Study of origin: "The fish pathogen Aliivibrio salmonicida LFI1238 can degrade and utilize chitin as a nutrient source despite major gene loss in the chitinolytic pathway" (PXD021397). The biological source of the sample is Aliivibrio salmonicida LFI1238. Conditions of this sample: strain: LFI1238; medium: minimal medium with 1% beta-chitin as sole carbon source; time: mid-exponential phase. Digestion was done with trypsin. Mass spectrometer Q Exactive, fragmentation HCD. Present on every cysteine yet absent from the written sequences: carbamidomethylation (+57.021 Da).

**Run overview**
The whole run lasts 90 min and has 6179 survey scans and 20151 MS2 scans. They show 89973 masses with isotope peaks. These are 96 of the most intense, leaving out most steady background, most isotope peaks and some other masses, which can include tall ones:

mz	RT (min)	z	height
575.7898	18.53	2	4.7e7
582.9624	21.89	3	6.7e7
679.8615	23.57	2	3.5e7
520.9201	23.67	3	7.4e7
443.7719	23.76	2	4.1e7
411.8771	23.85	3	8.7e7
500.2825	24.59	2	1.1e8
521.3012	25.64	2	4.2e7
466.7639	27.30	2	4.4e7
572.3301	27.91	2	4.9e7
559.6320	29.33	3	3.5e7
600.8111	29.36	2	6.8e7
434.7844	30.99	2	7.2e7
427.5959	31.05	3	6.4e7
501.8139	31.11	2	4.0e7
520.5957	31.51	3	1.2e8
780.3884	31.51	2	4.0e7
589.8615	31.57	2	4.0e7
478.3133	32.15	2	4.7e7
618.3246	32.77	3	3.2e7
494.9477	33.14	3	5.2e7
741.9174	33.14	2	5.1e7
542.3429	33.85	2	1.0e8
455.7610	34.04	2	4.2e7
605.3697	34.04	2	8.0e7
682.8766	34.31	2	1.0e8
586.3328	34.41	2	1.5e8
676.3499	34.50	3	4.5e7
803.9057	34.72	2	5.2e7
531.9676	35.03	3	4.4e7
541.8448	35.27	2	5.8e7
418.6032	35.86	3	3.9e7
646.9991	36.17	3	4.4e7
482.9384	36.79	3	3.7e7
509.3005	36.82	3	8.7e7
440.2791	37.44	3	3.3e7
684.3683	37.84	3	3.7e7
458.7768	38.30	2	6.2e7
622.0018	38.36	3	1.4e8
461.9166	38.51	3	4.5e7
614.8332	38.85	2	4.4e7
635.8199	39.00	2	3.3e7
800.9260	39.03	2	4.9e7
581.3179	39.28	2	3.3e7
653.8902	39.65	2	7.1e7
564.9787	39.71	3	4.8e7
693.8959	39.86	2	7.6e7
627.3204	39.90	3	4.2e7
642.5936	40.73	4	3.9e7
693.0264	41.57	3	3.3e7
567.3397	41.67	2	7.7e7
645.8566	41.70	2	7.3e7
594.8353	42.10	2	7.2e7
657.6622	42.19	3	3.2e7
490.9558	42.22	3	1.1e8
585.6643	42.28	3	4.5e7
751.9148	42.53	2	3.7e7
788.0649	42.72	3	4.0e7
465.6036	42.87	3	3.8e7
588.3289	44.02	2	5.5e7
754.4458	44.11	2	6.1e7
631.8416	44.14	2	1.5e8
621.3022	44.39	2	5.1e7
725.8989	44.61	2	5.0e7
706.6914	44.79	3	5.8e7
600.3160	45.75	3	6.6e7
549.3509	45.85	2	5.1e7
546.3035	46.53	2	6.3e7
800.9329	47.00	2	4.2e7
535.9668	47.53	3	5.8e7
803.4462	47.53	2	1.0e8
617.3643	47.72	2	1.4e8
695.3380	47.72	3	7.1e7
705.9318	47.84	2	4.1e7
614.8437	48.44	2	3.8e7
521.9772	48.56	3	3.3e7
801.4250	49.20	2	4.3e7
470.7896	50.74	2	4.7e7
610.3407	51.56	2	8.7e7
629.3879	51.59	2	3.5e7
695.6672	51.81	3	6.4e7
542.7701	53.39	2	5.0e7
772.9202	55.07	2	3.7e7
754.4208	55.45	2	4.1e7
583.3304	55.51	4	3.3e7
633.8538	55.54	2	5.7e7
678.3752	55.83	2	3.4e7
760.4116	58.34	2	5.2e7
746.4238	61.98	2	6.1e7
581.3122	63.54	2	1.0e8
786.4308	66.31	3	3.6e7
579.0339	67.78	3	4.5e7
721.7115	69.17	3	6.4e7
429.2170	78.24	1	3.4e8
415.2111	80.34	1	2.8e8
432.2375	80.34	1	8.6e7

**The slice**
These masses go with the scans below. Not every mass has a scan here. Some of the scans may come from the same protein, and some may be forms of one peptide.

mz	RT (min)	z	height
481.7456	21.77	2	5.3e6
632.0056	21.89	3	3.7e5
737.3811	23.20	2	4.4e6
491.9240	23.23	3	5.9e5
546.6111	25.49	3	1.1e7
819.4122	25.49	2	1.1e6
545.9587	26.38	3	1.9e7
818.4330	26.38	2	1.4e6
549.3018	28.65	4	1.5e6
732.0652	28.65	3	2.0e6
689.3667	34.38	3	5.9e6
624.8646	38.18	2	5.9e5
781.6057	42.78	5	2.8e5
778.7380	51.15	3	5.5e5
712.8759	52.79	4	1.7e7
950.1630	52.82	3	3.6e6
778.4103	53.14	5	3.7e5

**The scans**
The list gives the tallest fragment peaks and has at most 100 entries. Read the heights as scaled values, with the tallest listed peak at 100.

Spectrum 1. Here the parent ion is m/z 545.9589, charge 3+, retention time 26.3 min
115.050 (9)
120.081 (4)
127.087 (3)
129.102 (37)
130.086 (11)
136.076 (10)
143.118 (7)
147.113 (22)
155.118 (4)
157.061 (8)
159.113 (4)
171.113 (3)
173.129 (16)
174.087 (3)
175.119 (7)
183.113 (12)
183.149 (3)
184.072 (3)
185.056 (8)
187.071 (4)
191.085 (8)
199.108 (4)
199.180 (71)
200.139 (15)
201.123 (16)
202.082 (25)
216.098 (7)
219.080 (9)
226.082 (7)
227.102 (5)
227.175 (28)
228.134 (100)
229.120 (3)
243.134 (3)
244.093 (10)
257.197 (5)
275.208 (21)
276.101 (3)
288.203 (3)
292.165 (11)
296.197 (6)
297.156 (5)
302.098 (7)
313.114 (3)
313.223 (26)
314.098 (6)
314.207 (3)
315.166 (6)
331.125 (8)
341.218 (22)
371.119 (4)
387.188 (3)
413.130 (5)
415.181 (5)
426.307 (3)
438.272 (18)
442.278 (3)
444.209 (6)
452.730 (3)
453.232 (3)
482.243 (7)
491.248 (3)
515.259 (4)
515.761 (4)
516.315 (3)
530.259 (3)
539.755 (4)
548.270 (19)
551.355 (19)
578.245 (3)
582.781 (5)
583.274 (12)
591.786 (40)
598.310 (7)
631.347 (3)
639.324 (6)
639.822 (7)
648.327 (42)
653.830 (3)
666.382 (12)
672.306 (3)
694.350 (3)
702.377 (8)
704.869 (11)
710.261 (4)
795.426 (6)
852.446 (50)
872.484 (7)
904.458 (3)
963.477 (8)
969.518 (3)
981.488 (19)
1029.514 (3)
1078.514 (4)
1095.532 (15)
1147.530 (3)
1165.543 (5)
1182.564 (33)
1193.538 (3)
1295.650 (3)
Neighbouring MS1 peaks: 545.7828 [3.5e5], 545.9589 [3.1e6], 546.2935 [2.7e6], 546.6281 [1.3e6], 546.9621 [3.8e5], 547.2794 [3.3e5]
Explained peaks: 147.113 y1+, 275.208 y2+, 438.272 y3+, 551.355 y4+, 666.382 y5+, 795.426 y6+, 852.446 y7+, 981.488 y8+, 491.248 y8++, 1095.532 y9+, 548.270 y9++, 1182.564 y10+, 591.786 y10++, 1295.650 y11+, 648.327 y11++, 704.869 y12++, 115.050 b2+, 228.134 b3+, 341.218 b4+, 129.102 y1-H2O+, 130.086 y1-NH3+, 257.197 y2-H2O+, 963.477 y8-H2O+, 482.243 y8-H2O++, 1078.514 y9-NH3+, 539.755 y9-NH3++, 1165.543 y10-NH3+, 582.781 y10-H2O++, 583.274 y10-NH3++, 639.324 y11-H2O++, 200.139 a3+, 313.223 a4+, 143.118 int GL-CO, 171.113 int GL, 173.129 int LS-CO, 174.087 int SN-CO, 183.113 int LS-H2O, 184.072 int SN-H2O, 187.071 int EG, 199.180 int LI-CO, 201.123 int LS, 202.082 int SN, 216.098 int NE-CO, 226.082 int NE-H2O, 227.175 int LI, 229.120 int DL, 244.093 int NE, 292.165 int YK, 296.197 int ILS-H2O, 297.156 int LSN-H2O, 302.098 int GED, 313.114 int SNE-H2O, 314.207 int ILS, 315.166 int LSN, 331.125 int SNE, 415.181 int GEDL, 444.209 int LSNE, 136.076 imm(Y), 639.822 y11-H2O++ isotope
Possible peptides:
- GGLILSNEGEDLYKK, probability 99%
From: Serine hydroxymethyltransferase (glyA, B6EHX0)

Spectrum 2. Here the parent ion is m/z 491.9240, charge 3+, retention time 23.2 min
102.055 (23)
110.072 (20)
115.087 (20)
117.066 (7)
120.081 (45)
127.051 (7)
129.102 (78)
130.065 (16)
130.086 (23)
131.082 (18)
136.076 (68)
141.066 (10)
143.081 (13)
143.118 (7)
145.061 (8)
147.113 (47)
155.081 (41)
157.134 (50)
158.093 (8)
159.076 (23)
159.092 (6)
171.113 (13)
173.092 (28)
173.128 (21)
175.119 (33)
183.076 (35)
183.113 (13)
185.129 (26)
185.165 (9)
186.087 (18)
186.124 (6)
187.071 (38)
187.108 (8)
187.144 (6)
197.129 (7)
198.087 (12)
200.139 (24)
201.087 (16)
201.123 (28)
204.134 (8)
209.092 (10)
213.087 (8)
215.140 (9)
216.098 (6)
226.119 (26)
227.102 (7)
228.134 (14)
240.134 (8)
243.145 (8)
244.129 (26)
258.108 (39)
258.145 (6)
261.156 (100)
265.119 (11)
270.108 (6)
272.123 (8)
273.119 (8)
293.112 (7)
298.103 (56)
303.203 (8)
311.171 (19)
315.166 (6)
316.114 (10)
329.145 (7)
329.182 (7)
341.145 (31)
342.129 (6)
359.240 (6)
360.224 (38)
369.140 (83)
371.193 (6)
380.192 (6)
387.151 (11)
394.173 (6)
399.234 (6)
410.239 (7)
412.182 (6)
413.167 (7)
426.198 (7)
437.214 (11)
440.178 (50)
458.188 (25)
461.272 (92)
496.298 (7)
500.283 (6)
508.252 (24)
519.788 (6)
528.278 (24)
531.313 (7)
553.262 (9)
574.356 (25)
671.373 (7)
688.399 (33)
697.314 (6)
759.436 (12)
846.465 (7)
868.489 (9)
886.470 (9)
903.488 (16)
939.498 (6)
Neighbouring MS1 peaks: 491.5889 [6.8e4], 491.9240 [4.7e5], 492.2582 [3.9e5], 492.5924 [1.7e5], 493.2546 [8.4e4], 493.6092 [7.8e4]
Explained peaks: 147.113 y1+, 261.156 y2+, 131.082 y2++, 360.224 y3+, 461.272 y4+, 574.356 y5+, 688.399 y6+, 759.436 y7+, 846.465 y8+, 903.488 y9+, 201.087 b2+, 316.114 b3+, 387.151 b4+, 458.188 b5+, 129.102 y1-H2O+, 130.086 y1-NH3+, 243.145 y2-H2O+, 244.129 y2-NH3+, 671.373 y6-NH3+, 886.470 y9-NH3+, 500.283 y10-NH3++, 183.076 b2-H2O+, 298.103 b3-H2O+, 369.140 b4-H2O+, 440.178 b5-H2O+, 553.262 b6-H2O+, 697.314 b8-H2O+, 102.055 a1+, 173.092 a2+, 115.087 int AA-CO, 117.066 int GS-CO, 127.051 int GS-H2O, 141.066 int SA-H2O, 143.081 int AA, 143.118 int LG-CO, 145.061 int GS, 157.134 int AL-CO, 158.093 int AN-CO, 159.076 int SA, 171.113 int LG, 173.128 int TV-CO, 183.113 int TV-H2O, 185.129 int AL, 186.087 int AN, 187.071 int AD, 187.144 int IT-CO, 197.129 int IT-H2O, 198.087 int GSA-H2O, 200.139 int NI-CO, 201.123 int TV, 215.140 int IT, 216.098 int GSA, 228.134 int NI, 240.134 int LGS-H2O, 258.108 int ADA, 258.145 int LGS, 273.119 int SAN, 311.171 int NIT-H2O, 315.166 int TVN, 329.145 int ADAA, 329.182 int NIT, 371.193 int DAAL
Possible peptides:
- EADAALGSANITVNK, probability 99%
From: Serine hydroxymethyltransferase (glyA, B6EHX0)
Another precursor seems to contribute: RIEEITAEVEVGK, charge 3, m/z 491.60; its peaks: 204.134 y2+, 303.203 y3+, 399.234 b3+, 528.278 b4+, 531.313 y5+

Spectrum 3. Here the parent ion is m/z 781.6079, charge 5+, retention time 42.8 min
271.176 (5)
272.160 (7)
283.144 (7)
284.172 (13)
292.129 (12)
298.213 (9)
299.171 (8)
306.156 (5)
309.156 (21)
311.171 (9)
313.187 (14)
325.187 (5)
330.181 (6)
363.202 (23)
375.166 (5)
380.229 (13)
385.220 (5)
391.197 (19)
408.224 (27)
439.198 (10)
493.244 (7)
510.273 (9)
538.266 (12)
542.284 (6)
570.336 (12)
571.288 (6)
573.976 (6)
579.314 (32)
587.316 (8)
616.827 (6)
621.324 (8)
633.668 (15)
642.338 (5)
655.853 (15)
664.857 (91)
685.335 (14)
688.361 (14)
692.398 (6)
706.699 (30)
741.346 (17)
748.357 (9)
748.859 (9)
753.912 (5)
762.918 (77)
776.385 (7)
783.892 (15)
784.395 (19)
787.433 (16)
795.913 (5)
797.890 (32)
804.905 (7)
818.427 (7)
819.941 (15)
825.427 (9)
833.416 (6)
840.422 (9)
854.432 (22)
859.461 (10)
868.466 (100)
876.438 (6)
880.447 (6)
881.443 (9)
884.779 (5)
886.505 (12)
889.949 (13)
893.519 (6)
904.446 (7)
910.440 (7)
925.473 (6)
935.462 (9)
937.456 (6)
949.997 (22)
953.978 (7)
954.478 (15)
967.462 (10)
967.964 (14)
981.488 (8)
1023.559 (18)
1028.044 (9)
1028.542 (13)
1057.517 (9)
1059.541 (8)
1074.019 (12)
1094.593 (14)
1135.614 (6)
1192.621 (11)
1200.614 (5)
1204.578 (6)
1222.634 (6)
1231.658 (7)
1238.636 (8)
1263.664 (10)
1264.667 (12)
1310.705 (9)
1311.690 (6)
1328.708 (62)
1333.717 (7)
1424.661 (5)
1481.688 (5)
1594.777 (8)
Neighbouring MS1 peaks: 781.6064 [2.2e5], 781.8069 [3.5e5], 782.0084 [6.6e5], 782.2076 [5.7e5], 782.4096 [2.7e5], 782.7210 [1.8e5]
Explained peaks: 284.172 y2+, 385.220 y3+, 587.316 y5+, 688.361 y6+, 787.433 y7+, 886.505 y8+, 1023.559 y9+, 1094.593 y10+, 1231.658 y11+, 1328.708 y12+, 664.857 y12++, 762.918 y14++, 819.941 y15++, 868.466 y16++, 579.314 y16+++, 949.997 y17++, 633.668 y17+++, 1028.044 y19++, 391.197 b4+, 538.266 b5+, 685.335 b6+, 1424.661 b13+, 1481.688 b14+, 741.346 b14++, 1594.777 b15+, 797.890 b15++, 854.432 b16++, 889.949 b17++, 925.473 b18++, 953.978 b19++, 1310.705 y12-H2O+, 1311.690 y12-NH3+, 655.853 y12-H2O++, 753.912 y14-H2O++, 859.461 y16-H2O++, 363.202 a4+, 510.273 a5+, 292.129 int GAY, 298.213 int LIA, 299.171 int AAGV, 306.156 int PHA, 309.156 int PNP, 311.171 int NPV, 313.187 int IAAG, 375.166 int YPN, 408.224 int PNPV, 439.198 int GAYF, 542.284 int PHAHV, 642.338 int PNPVPH, 954.478 b19++ isotope, 1028.542 y19++ isotope
Possible peptides:
- VGAYFFVDM[Oxidation]AHVAGLIAAGVYPNPVPHAHVVTTTTHK, probability 99%
From: Serine hydroxymethyltransferase (glyA, B6EHX0)

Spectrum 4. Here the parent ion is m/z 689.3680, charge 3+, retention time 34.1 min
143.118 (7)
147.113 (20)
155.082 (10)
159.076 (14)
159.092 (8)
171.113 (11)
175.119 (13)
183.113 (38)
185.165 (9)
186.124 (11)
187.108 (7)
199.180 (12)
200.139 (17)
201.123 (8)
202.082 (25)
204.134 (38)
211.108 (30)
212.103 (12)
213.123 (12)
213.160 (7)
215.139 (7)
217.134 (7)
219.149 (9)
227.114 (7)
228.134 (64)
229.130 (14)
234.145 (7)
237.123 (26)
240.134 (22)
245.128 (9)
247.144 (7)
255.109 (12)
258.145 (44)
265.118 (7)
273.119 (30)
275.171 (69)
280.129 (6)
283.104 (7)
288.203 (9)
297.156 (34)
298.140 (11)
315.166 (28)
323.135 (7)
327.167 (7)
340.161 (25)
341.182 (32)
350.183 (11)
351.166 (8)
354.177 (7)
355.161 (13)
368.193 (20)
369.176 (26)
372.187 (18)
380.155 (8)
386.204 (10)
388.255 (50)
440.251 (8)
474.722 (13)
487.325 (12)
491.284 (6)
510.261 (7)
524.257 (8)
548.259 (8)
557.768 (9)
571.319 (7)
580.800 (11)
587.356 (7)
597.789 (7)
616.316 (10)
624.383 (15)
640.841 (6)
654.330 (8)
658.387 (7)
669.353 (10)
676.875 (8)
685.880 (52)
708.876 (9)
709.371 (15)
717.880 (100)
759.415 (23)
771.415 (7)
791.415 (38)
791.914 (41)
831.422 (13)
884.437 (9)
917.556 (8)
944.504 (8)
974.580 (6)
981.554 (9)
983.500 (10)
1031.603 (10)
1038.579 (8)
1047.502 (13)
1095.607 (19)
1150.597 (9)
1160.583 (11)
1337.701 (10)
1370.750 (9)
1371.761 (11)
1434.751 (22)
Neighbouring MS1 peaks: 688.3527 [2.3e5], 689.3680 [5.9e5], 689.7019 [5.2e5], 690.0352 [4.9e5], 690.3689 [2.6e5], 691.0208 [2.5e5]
Explained peaks: 147.113 y1+, 204.134 y2+, 275.171 y3+, 388.255 y4+, 487.325 y5+, 624.383 y6+, 771.415 y7+, 981.554 y9+, 491.284 y9++, 1038.579 y10+, 1095.607 y11+, 640.841 y13++, 1337.701 y14+, 669.353 y14++, 1434.751 y15+, 717.880 y15++, 791.415 y16++, 228.134 b2+, 315.166 b3+, 386.204 b4+, 186.124 y2-H2O+, 187.108 y2-NH3+, 258.145 y3-NH3+, 917.556 y9-CH4SO+, 974.580 y10-CH4SO+, 1031.603 y11-CH4SO+, 1370.750 y15-CH4SO+, 685.880 y15-CH4SO++, 709.371 y15-NH3++, 759.415 y16-CH4SO++, 211.108 b2-NH3+, 297.156 b3-H2O+, 298.140 b3-NH3+, 368.193 b4-H2O+, 369.176 b4-NH3+, 200.139 a2+, 143.118 int AV-CO, 155.082 int PG, 159.076 int SA, 171.113 int AV, 185.165 int VI-CO, 202.082 int NS, 212.103 int PGG, 213.160 int VI, 217.134 int FP-CO, 219.149 int VF-CO, 245.128 int FP, 247.144 int VF, 255.109 int NSA-H2O, 273.119 int NSA, 340.161 int PGGQ, 372.187 int NSAV, 791.914 y16++ isotope, 1371.761 y15-CH4SO+ isotope
Possible peptides:
- LNSAVFPGGQGGPLM[Oxidation]HVIAGK, probability 99%
From: Serine hydroxymethyltransferase (glyA, B6EHX0)

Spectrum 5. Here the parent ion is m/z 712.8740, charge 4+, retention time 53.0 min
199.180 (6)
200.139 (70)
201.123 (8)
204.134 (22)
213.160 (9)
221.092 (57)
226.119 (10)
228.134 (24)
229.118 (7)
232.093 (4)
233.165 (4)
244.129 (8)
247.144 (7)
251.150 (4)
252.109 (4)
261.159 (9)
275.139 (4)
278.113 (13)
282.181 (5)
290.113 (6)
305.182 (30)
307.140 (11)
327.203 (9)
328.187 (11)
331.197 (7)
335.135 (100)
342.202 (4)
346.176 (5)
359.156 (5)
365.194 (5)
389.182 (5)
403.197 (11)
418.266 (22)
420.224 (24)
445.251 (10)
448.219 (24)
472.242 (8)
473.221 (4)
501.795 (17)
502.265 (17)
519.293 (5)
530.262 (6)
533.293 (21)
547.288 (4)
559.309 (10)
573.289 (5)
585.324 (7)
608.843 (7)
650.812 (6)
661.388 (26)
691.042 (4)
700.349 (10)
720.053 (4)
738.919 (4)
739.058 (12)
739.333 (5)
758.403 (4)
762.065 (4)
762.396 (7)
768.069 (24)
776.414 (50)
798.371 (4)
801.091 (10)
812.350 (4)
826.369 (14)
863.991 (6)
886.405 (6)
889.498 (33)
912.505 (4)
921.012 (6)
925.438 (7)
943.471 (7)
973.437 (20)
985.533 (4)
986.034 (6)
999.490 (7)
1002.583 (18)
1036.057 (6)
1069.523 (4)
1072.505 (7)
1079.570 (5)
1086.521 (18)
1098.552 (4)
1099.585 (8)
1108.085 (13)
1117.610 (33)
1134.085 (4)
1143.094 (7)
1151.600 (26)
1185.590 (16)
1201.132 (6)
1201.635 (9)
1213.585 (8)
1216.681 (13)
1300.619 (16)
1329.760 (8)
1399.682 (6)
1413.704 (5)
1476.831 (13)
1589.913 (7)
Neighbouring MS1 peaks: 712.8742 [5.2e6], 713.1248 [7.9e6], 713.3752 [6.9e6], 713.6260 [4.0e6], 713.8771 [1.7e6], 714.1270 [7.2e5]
Explained peaks: 204.134 y2+, 305.182 y3+, 418.266 y4+, 533.293 y5+, 661.388 y6+, 331.197 y6++, 776.414 y7+, 889.498 y8+, 445.251 y8++, 1002.583 y9+, 501.795 y9++, 1117.610 y10+, 559.309 y10++, 1216.681 y11+, 608.843 y11++, 1329.760 y12+, 1476.831 y13+, 738.919 y13++, 1589.913 y14+, 863.991 y15++, 921.012 y16++, 985.533 y17++, 1036.057 y18++, 691.042 y18+++, 1079.570 y19++, 720.053 y19+++, 1108.085 y20++, 739.058 y20+++, 1151.600 y21++, 768.069 y21+++, 1201.132 y22++, 801.091 y22+++, 221.092 b2+, 335.135 b3+, 448.219 b4+, 547.288 b5+, 201.123 y4-NH3++, 758.403 y7-H2O+, 912.505 y16-NH3++, 1143.094 y21-NH3++, 530.262 b5-NH3+, 307.140 a3+, 420.224 a4+, 519.293 a5+, 200.139 int NI-CO, 213.160 int IV, 228.134 int NI, 229.118 int DL, 232.093 int SGS, 233.165 int LF-CO, 244.129 int DK, 251.150 int HL, 252.109 int NH, 261.159 int LF, 278.113 int YN, 327.203 int NIV, 328.187 int LVD, 342.202 int DLI, 359.156 int DKD, 365.194 int NHL, 472.242 int IDKD, 986.034 y17++ isotope, 1201.635 y22++ isotope
Possible peptides:
- GYNIVSGSTENHLFLVDLIDKDITGK, probability 99%
From: Serine hydroxymethyltransferase (glyA, B6EHX0)

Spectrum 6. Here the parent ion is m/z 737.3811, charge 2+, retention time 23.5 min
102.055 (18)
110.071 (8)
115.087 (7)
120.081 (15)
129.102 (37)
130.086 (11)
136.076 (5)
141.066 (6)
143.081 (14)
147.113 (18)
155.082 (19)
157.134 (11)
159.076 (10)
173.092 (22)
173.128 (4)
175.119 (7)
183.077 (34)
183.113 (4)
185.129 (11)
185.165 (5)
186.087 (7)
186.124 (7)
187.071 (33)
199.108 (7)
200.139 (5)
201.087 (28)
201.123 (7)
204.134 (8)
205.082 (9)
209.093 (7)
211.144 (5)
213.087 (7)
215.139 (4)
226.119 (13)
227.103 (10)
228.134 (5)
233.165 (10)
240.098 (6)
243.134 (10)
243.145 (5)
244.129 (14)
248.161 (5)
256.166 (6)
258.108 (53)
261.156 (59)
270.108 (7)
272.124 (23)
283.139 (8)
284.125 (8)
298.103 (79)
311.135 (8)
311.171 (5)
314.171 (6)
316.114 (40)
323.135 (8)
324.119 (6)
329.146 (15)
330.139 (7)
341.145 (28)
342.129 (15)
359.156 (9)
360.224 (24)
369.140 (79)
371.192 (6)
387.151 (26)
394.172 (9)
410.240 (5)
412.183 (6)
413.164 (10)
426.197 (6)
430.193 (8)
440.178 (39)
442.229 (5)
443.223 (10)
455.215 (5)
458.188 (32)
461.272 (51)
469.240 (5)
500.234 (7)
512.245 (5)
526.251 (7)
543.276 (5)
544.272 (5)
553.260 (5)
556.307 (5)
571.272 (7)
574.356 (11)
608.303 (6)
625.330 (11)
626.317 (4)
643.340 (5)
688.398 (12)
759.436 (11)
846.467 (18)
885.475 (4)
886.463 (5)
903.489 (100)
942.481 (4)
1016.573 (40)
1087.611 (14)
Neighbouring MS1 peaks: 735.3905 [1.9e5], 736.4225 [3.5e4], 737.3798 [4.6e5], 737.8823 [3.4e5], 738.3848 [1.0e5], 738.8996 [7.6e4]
The same neutral mass as scan 2, in a different charge state and at about the same time. The peaks in common include scan 2's y2+, y3+, y4+, y5+, y6+, y7+, y8+ and y9+.
Explained peaks: 147.113 y1+, 261.156 y2+, 360.224 y3+, 461.272 y4+, 574.356 y5+, 688.398 y6+, 759.436 y7+, 846.467 y8+, 903.489 y9+, 1016.573 y10+, 1087.611 y11+, 201.087 b2+, 316.114 b3+, 387.151 b4+, 458.188 b5+, 571.272 b6+, 129.102 y1-H2O+, 130.086 y1-NH3+, 243.145 y2-H2O+, 244.129 y2-NH3+, 885.475 y9-H2O+, 886.463 y9-NH3+, 183.077 b2-H2O+, 298.103 b3-H2O+, 369.140 b4-H2O+, 440.178 b5-H2O+, 553.260 b6-H2O+, 102.055 a1+, 173.092 a2+, 359.156 a4+, 430.193 a5+, 543.276 a6+, 115.087 int AA-CO, 141.066 int SA-H2O, 143.081 int AA, 157.134 int AL-CO, 159.076 int SA, 173.128 int TV-CO, 183.113 int TV-H2O, 185.129 int AL, 186.087 int AN, 187.071 int AD, 200.139 int NI-CO, 201.123 int TV, 215.139 int IT, 228.134 int NI, 256.166 int AAL, 258.108 int ADA, 329.146 int ADAA, 330.139 int GSAN, 371.192 int DAAL
Possible peptides:
- EADAALGSANITVNK, probability 99%
From: Serine hydroxymethyltransferase (glyA, B6EHX0)

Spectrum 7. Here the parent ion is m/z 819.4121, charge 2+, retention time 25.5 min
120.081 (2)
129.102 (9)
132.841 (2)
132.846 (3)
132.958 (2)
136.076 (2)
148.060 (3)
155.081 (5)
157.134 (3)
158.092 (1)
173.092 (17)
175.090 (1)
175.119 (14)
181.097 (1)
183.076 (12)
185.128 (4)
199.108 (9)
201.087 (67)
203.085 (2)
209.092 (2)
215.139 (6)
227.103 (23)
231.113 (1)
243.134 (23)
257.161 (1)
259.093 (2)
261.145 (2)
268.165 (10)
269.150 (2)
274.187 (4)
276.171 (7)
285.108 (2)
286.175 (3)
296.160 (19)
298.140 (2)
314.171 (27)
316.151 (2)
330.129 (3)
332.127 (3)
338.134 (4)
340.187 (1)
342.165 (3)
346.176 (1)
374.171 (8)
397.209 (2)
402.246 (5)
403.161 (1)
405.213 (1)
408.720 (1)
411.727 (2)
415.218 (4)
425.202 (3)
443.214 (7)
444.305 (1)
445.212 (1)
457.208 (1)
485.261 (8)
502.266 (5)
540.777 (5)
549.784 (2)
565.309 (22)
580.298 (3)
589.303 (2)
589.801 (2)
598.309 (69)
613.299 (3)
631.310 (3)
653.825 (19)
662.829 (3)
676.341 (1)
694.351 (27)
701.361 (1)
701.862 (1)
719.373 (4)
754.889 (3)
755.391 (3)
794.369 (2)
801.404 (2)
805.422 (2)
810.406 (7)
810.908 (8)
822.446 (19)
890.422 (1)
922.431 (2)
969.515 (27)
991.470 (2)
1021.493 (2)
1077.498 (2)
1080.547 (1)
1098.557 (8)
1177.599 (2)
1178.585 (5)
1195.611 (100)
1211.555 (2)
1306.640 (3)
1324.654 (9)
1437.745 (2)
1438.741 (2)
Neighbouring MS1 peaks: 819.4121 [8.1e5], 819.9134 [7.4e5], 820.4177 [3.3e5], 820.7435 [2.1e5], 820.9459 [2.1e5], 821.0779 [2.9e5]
Explained peaks: 175.119 y1+, 274.187 y2+, 402.246 y3+, 565.309 y4+, 694.351 y5+, 822.446 y6+, 411.727 y6++, 969.515 y7+, 485.261 y7++, 1098.557 y8+, 549.784 y8++, 1195.611 y9+, 598.309 y9++, 1324.654 y10+, 662.829 y10++, 1437.745 y11+, 719.373 y11++, 754.889 y12++, 201.087 b2+, 314.171 b3+, 443.214 b4+, 158.092 y1-NH3+, 257.161 y2-NH3+, 676.341 y5-H2O+, 805.422 y6-NH3+, 1080.547 y8-H2O+, 540.777 y8-H2O++, 1177.599 y9-H2O+, 1178.585 y9-NH3+, 589.303 y9-H2O++, 589.801 y9-NH3++, 1306.640 y10-H2O+, 653.825 y10-H2O++, 183.076 b2-H2O+, 296.160 b3-H2O+, 425.202 b4-H2O+, 173.092 a2+, 286.175 a3+, 415.218 a4+, 810.406 precursor-H2O++, 157.134 int AL-CO, 185.128 int AL, 199.108 int EP-CO, 209.092 int EP-H2O, 215.139 int LE-CO, 227.103 int EP, 243.134 int LE, 276.171 int FK, 340.187 int LEP, 374.171 int PEF, 405.213 int EFK, 502.266 int PEFK, 631.310 int PEFKE, 794.369 int PEFKEY, 120.081 imm(F), 136.076 imm(Y), 755.391 y12++ isotope, 810.908 precursor-H2O++ isotope, 1438.741 y11+ isotope
Possible peptides:
- EALEPEFKEYQVR, probability 99%
From: Serine hydroxymethyltransferase (glyA, B6EHX0)

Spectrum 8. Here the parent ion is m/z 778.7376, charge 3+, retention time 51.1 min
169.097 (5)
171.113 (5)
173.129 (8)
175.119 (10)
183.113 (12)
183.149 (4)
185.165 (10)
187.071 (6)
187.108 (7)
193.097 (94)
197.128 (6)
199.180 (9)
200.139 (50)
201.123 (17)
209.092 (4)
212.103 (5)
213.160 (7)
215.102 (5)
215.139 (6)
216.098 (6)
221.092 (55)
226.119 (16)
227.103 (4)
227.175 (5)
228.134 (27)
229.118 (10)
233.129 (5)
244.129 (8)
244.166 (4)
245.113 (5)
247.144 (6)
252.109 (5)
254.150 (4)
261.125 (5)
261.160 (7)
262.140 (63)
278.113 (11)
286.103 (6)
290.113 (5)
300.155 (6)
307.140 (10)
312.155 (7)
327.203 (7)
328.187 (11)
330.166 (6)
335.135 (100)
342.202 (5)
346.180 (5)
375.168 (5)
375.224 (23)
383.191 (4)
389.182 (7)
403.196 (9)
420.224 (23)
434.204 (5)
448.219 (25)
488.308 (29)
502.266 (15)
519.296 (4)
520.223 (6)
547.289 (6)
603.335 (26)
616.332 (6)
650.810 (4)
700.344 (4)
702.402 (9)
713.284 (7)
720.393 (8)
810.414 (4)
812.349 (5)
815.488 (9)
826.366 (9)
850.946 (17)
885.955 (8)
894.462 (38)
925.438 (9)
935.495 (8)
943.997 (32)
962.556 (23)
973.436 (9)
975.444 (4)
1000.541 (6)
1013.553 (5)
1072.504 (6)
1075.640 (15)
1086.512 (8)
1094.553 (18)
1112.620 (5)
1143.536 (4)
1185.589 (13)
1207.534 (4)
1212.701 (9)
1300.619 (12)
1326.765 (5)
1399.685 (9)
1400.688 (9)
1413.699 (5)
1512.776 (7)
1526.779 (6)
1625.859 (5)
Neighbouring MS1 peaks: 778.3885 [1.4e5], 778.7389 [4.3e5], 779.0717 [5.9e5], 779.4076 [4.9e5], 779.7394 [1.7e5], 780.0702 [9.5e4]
Relative to scan 5, this peptide measures about 514.28 Da lighter. Recurring here: that scan's b2+, b3+, b4+ and b5+. Shifted by that mass: scan 5's y7+ to 262.140 (y2+ here), y8+ to 375.224 (y3+ here), y9+ to 488.308 (y4+ here), y10+ to 603.335 (y5+ here), y11+ to 702.402 (y6+ here).
Explained peaks: 262.140 y2+, 375.224 y3+, 488.308 y4+, 603.335 y5+, 702.402 y6+, 815.488 y7+, 962.556 y8+, 1075.640 y9+, 1212.701 y10+, 850.946 y15++, 894.462 y16++, 943.997 y17++, 1000.541 y18++, 221.092 b2+, 335.135 b3+, 448.219 b4+, 547.289 b5+, 1094.553 b20++, 244.129 y2-H2O+, 245.113 y2-NH3+, 1625.859 y14-H2O+, 885.955 y16-NH3++, 193.097 a2+, 307.140 a3+, 420.224 a4+, 519.296 a5+, 169.097 int VS-H2O, 185.165 int IV-CO, 187.108 int VS, 199.180 int LI-CO, 200.139 int NI-CO, 201.123 int DL-CO, 213.160 int IV, 215.102 int VD, 227.175 int LI, 228.134 int NI, 229.118 int DL, 252.109 int NH, 261.160 int LF, 278.113 int YN, 327.203 int NIV, 328.187 int LVD, 342.202 int DLI
Possible peptides:
- GYNIVSGSTENHLFLVDLIDK, probability 99%
From: Serine hydroxymethyltransferase (glyA, B6EHX0)

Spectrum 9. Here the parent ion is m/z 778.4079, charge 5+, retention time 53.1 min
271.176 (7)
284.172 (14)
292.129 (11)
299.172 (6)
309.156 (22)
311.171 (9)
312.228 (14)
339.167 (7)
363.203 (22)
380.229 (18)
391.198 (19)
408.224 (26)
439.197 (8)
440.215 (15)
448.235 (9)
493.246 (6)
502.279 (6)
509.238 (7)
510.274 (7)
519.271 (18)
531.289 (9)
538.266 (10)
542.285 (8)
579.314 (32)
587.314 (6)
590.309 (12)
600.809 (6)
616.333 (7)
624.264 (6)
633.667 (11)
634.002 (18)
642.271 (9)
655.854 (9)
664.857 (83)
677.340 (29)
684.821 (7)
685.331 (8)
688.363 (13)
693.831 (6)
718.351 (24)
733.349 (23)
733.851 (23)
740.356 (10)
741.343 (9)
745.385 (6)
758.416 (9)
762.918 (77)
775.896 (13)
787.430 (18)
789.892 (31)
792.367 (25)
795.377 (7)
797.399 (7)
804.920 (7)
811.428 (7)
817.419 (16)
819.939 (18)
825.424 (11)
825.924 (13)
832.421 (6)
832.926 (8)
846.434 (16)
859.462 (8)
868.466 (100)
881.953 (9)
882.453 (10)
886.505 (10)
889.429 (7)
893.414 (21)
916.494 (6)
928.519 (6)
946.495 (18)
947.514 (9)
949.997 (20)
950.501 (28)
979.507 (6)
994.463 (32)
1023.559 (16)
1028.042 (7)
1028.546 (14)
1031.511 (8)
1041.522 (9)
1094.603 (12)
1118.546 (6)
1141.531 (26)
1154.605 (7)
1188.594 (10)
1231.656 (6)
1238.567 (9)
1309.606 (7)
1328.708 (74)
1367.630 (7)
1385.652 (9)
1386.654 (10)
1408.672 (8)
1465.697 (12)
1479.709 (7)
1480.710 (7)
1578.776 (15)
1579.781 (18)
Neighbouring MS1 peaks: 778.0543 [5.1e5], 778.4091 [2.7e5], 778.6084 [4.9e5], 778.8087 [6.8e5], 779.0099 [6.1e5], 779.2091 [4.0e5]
Compared with scan 3, this peptide measures about 16.00 Da lighter. Recurring here: scan 3's y12++, y14++, y15++, y16++, y16+++, y17++, y17+++ and y19++. Moved by the same mass, divided by the ion's charge: scan 3's b13+ to 1408.672, b14+ to 1465.697, b14++ to 733.349, b15+ to 1578.776, b15++ to 789.892.
Explained peaks: 284.172 y2+, 587.314 y5+, 688.363 y6+, 787.430 y7+, 886.505 y8+, 1023.559 y9+, 1094.603 y10+, 1231.656 y11+, 616.333 y11++, 1328.708 y12+, 664.857 y12++, 762.918 y14++, 819.939 y15++, 868.466 y16++, 579.314 y16+++, 949.997 y17++, 633.667 y17+++, 1028.042 y19++, 391.198 b4+, 538.266 b5+, 685.331 b6+, 1238.567 b11+, 1408.672 b13+, 1465.697 b14+, 733.349 b14++, 1578.776 b15+, 789.892 b15++, 846.434 b16++, 881.953 b17++, 655.854 y12-H2O++, 811.428 y15-NH3++, 859.462 y16-H2O++, 363.203 a4+, 510.274 a5+, 292.129 int GAY, 299.172 int AAGV, 309.156 int PNP, 311.171 int NPV, 408.224 int PNPV, 439.197 int GAYF, 502.279 int PVPHA, 509.238 int FFVD, 542.285 int PHAHV, 634.002 y17+++ isotope, 733.851 b14++ isotope, 882.453 b17++ isotope, 950.501 y17++ isotope, 1028.546 y19++ isotope, 1579.781 b15+ isotope
Possible peptides:
- VGAYFFVDMAHVAGLIAAGVYPNPVPHAHVVTTTTHK, probability 99%
From: Serine hydroxymethyltransferase (glyA, B6EHX0)
Another precursor seems to contribute: VVIFSAGTGNPFFTTDSAACLR, charge 3, m/z 777.72; its peaks: 312.228 b3+, 448.235 y3+, 519.271 y4+, 590.309 y5+, 677.340 y6+, 792.367 y7+, 893.414 y8+, 946.495 b10+, 994.463 y9+, 1141.531 y10+, 1385.652 y12+

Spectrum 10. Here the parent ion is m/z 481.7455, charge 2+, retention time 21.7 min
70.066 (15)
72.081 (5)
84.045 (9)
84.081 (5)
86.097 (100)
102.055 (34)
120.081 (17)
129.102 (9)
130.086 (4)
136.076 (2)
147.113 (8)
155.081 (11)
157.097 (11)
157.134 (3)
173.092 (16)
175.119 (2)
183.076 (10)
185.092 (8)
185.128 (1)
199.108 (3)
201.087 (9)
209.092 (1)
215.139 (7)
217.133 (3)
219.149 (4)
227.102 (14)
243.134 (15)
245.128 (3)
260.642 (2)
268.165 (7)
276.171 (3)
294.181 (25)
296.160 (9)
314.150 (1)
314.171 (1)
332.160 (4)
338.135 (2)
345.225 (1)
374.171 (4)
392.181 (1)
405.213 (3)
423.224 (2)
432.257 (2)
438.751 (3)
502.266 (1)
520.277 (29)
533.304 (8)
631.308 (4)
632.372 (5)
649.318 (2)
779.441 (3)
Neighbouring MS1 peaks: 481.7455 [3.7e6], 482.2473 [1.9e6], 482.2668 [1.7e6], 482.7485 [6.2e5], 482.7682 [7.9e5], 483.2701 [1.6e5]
Against scan 7, the neutral mass is about 675.33 Da lighter. Recurring here: scan 7's b2+ and b3+. Moved by the same mass, divided by the ion's charge: that scan's y6+ to 147.113 (y1+ here), y7+ to 294.181 (y2+ here), y8+ to 423.224 (y3+ here), y9+ to 520.277 (y4+ here), y9++ to 260.642 (y4++ here).
Explained peaks: 147.113 y1+, 294.181 y2+, 423.224 y3+, 520.277 y4+, 260.642 y4++, 649.318 y5+, 201.087 b2+, 314.171 b3+, 129.102 y1-H2O+, 130.086 y1-NH3+, 276.171 y2-H2O+, 405.213 y3-H2O+, 502.266 y4-H2O+, 631.308 y5-H2O+, 183.076 b2-H2O+, 296.160 b3-H2O+, 102.055 a1+, 173.092 a2+, 157.134 int AL-CO, 185.128 int AL, 199.108 int EP-CO, 209.092 int EP-H2O, 215.139 int LE-CO, 227.102 int EP, 243.134 int LE, 374.171 int PEF, 70.066 imm(P), 84.045 imm(E-H2O), 84.081 imm(K-NH3), 86.097 imm(L/I), 120.081 imm(F)
Possible peptides:
- EALEPEFK, probability 99%
From: Serine hydroxymethyltransferase (glyA, B6EHX0)
Another precursor seems to contribute: SPFVTSGIR, charge 2, m/z 482.27; its peaks: 175.119 y1+, 185.092 b2+, 332.160 b3+, 345.225 y3+, 432.257 y4+, 533.304 y5+, 632.372 y6+, 779.441 y7+

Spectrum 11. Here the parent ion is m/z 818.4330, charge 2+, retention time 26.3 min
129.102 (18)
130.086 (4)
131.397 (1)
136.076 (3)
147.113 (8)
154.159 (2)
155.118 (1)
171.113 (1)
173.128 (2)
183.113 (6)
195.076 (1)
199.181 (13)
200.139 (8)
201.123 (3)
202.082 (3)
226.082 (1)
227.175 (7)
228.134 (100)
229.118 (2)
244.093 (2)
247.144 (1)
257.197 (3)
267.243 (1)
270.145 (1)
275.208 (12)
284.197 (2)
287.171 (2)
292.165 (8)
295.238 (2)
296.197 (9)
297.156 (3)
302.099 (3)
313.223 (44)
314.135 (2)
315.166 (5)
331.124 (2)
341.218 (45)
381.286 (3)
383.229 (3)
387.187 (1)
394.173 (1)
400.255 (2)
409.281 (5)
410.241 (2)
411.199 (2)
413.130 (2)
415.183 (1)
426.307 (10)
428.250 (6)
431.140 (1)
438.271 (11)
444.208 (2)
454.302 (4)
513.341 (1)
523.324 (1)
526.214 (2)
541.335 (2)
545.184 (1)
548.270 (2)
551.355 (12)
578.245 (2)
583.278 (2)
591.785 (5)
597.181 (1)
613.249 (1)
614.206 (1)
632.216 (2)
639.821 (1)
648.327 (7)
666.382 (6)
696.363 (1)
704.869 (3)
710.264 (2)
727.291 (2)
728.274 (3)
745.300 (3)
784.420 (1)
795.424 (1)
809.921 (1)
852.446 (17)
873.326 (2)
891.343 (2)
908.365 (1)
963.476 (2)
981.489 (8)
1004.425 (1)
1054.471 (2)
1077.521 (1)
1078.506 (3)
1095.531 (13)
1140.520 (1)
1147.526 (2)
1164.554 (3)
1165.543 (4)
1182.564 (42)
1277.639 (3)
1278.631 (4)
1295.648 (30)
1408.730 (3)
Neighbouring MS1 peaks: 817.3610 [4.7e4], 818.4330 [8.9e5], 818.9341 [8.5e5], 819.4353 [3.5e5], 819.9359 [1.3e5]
The same neutral mass as scan 1, in a different charge state and at about the same time. Recurring here: that scan's y8+, y9+, y9++, y10+, y10++, y11+, y11++ and y12++.
Explained peaks: 147.113 y1+, 275.208 y2+, 438.271 y3+, 551.355 y4+, 666.382 y5+, 795.424 y6+, 852.446 y7+, 981.489 y8+, 1095.531 y9+, 548.270 y9++, 1182.564 y10+, 591.785 y10++, 1295.648 y11+, 648.327 y11++, 1408.730 y12+, 704.869 y12++, 228.134 b3+, 341.218 b4+, 454.302 b5+, 541.335 b6+, 784.420 b8+, 129.102 y1-H2O+, 130.086 y1-NH3+, 257.197 y2-H2O+, 963.476 y8-H2O+, 1077.521 y9-H2O+, 1078.506 y9-NH3+, 1164.554 y10-H2O+, 1165.543 y10-NH3+, 583.278 y10-NH3++, 1277.639 y11-H2O+, 1278.631 y11-NH3+, 696.363 y12-NH3++, 523.324 b6-H2O+, 200.139 a3+, 313.223 a4+, 426.307 a5+, 513.341 a6+, 809.921 precursor-NH3++, 171.113 int GL, 173.128 int LS-CO, 183.113 int LS-H2O, 199.181 int LI-CO, 201.123 int LS, 202.082 int SN, 226.082 int NE-H2O, 227.175 int LI, 229.118 int DL, 244.093 int NE, 284.197 int GLI, 292.165 int YK, 297.156 int LSN-H2O, 302.099 int GED, 315.166 int LSN, 331.124 int SNE, 415.183 int GEDL, 428.250 int ILSN, 431.140 int EGED, 444.208 int LSNE, 136.076 imm(Y)
Possible peptides:
- GGLILSNEGEDLYKK, probability 99%
From: Serine hydroxymethyltransferase (glyA, B6EHX0)

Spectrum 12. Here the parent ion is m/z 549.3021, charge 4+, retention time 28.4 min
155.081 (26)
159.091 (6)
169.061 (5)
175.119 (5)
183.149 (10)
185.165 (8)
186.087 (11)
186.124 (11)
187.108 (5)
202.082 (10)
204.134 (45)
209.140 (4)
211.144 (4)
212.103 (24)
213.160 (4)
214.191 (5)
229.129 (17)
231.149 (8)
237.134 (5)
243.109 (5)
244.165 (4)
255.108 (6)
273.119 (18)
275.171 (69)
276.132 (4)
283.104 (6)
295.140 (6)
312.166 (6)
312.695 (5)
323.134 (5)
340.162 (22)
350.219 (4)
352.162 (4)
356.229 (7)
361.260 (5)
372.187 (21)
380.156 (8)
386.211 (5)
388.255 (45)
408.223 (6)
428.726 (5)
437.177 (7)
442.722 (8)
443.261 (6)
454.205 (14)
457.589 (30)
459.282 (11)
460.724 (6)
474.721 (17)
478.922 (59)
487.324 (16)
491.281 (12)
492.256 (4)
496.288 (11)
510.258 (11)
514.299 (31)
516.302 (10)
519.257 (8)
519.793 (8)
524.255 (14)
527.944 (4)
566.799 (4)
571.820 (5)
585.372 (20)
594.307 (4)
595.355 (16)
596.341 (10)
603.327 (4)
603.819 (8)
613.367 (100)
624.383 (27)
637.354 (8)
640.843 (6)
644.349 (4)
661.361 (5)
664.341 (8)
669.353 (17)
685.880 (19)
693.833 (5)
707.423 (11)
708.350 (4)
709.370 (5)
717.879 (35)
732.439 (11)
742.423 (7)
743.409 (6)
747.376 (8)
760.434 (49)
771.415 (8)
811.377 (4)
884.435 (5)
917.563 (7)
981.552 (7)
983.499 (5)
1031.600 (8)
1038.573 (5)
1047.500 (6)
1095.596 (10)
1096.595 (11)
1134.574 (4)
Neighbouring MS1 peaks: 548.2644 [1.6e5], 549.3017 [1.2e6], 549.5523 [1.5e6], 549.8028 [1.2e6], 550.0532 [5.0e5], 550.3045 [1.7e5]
Compared with scan 4, this peptide measures about 128.10 Da heavier. The peaks in common include that scan's y7+, y9+, y9++, y10+, y11+, y13++, y14++ and y15++. Moved by the same mass: that scan's b2+ to 356.229 (b3+ here), b3+ to 443.261 (b4+ here), b4+ to 514.299 (b5+ here).
Explained peaks: 204.134 y2+, 275.171 y3+, 388.255 y4+, 487.324 y5+, 244.165 y5++, 624.383 y6+, 312.695 y6++, 771.415 y7+, 386.211 y7++, 981.552 y9+, 491.281 y9++, 1038.573 y10+, 519.793 y10++, 1095.596 y11+, 640.843 y13++, 669.353 y14++, 717.879 y15++, 478.922 y15+++, 527.944 y16+++, 356.229 b3+, 443.261 b4+, 514.299 b5+, 613.367 b6+, 760.434 b7+, 186.124 y2-H2O+, 187.108 y2-NH3+, 707.423 y7-CH4SO+, 459.282 y9-CH4SO++, 1031.600 y11-CH4SO+, 603.819 y12-NH3++, 637.354 y14-CH4SO++, 685.880 y15-CH4SO++, 709.370 y15-NH3++, 496.288 b5-H2O+, 595.355 b6-H2O+, 596.341 b6-NH3+, 742.423 b7-H2O+, 743.409 b7-NH3+, 214.191 a2+, 585.372 a6+, 732.439 a7+, 155.081 int PG, 183.149 int PL-CO, 185.165 int VI-CO, 186.087 int GQ, 202.082 int NS, 209.140 int HV-CO, 211.144 int PL, 212.103 int PGG, 213.160 int VI, 237.134 int HV, 243.109 int GGQ, 255.108 int NSA-H2O, 273.119 int NSA, 340.162 int PGGQ, 350.219 int HVI, 372.187 int NSAV, 454.205 int PGGQGG, 594.307 int PLM[Oxidation]HV, 1096.595 y11+ isotope
Possible peptides:
- KLNSAVFPGGQGGPLM[Oxidation]HVIAGK, probability 99%
From: Serine hydroxymethyltransferase (glyA, B6EHX0)

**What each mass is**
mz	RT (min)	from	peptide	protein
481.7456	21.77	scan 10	EALEPEFK	glyA
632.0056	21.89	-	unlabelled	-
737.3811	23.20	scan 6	EADAALGSANITVNK	glyA
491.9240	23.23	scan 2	EADAALGSANITVNK	glyA
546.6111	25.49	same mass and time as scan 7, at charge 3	EALEPEFKEYQVR	glyA
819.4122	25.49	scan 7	EALEPEFKEYQVR	glyA
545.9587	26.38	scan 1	GGLILSNEGEDLYKK	glyA
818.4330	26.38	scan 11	GGLILSNEGEDLYKK	glyA
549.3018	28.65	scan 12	KLNSAVFPGGQGGPLM[Oxidation]HVIAGK	glyA
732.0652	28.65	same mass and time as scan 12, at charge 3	KLNSAVFPGGQGGPLM[Oxidation]HVIAGK	glyA
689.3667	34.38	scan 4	LNSAVFPGGQGGPLM[Oxidation]HVIAGK	glyA
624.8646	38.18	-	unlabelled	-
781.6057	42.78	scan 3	VGAYFFVDM[Oxidation]AHVAGLIAAGVYPNPVPHAHVVTTTTHK	glyA
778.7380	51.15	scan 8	GYNIVSGSTENHLFLVDLIDK	glyA
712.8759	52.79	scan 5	GYNIVSGSTENHLFLVDLIDKDITGK	glyA
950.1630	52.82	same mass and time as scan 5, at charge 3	GYNIVSGSTENHLFLVDLIDKDITGK	glyA
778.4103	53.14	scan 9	VGAYFFVDMAHVAGLIAAGVYPNPVPHAHVVTTTTHK	glyA

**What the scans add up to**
- Scans 1, 2, 3, 4, 5, 6, 7, 8, 9, 10, 11 and 12: 9 peptides of Serine hydroxymethyltransferase (glyA, B6EHX0). These scans cover residues 193-229, 236-271, 277-289 and 305-345 of its 416 residues.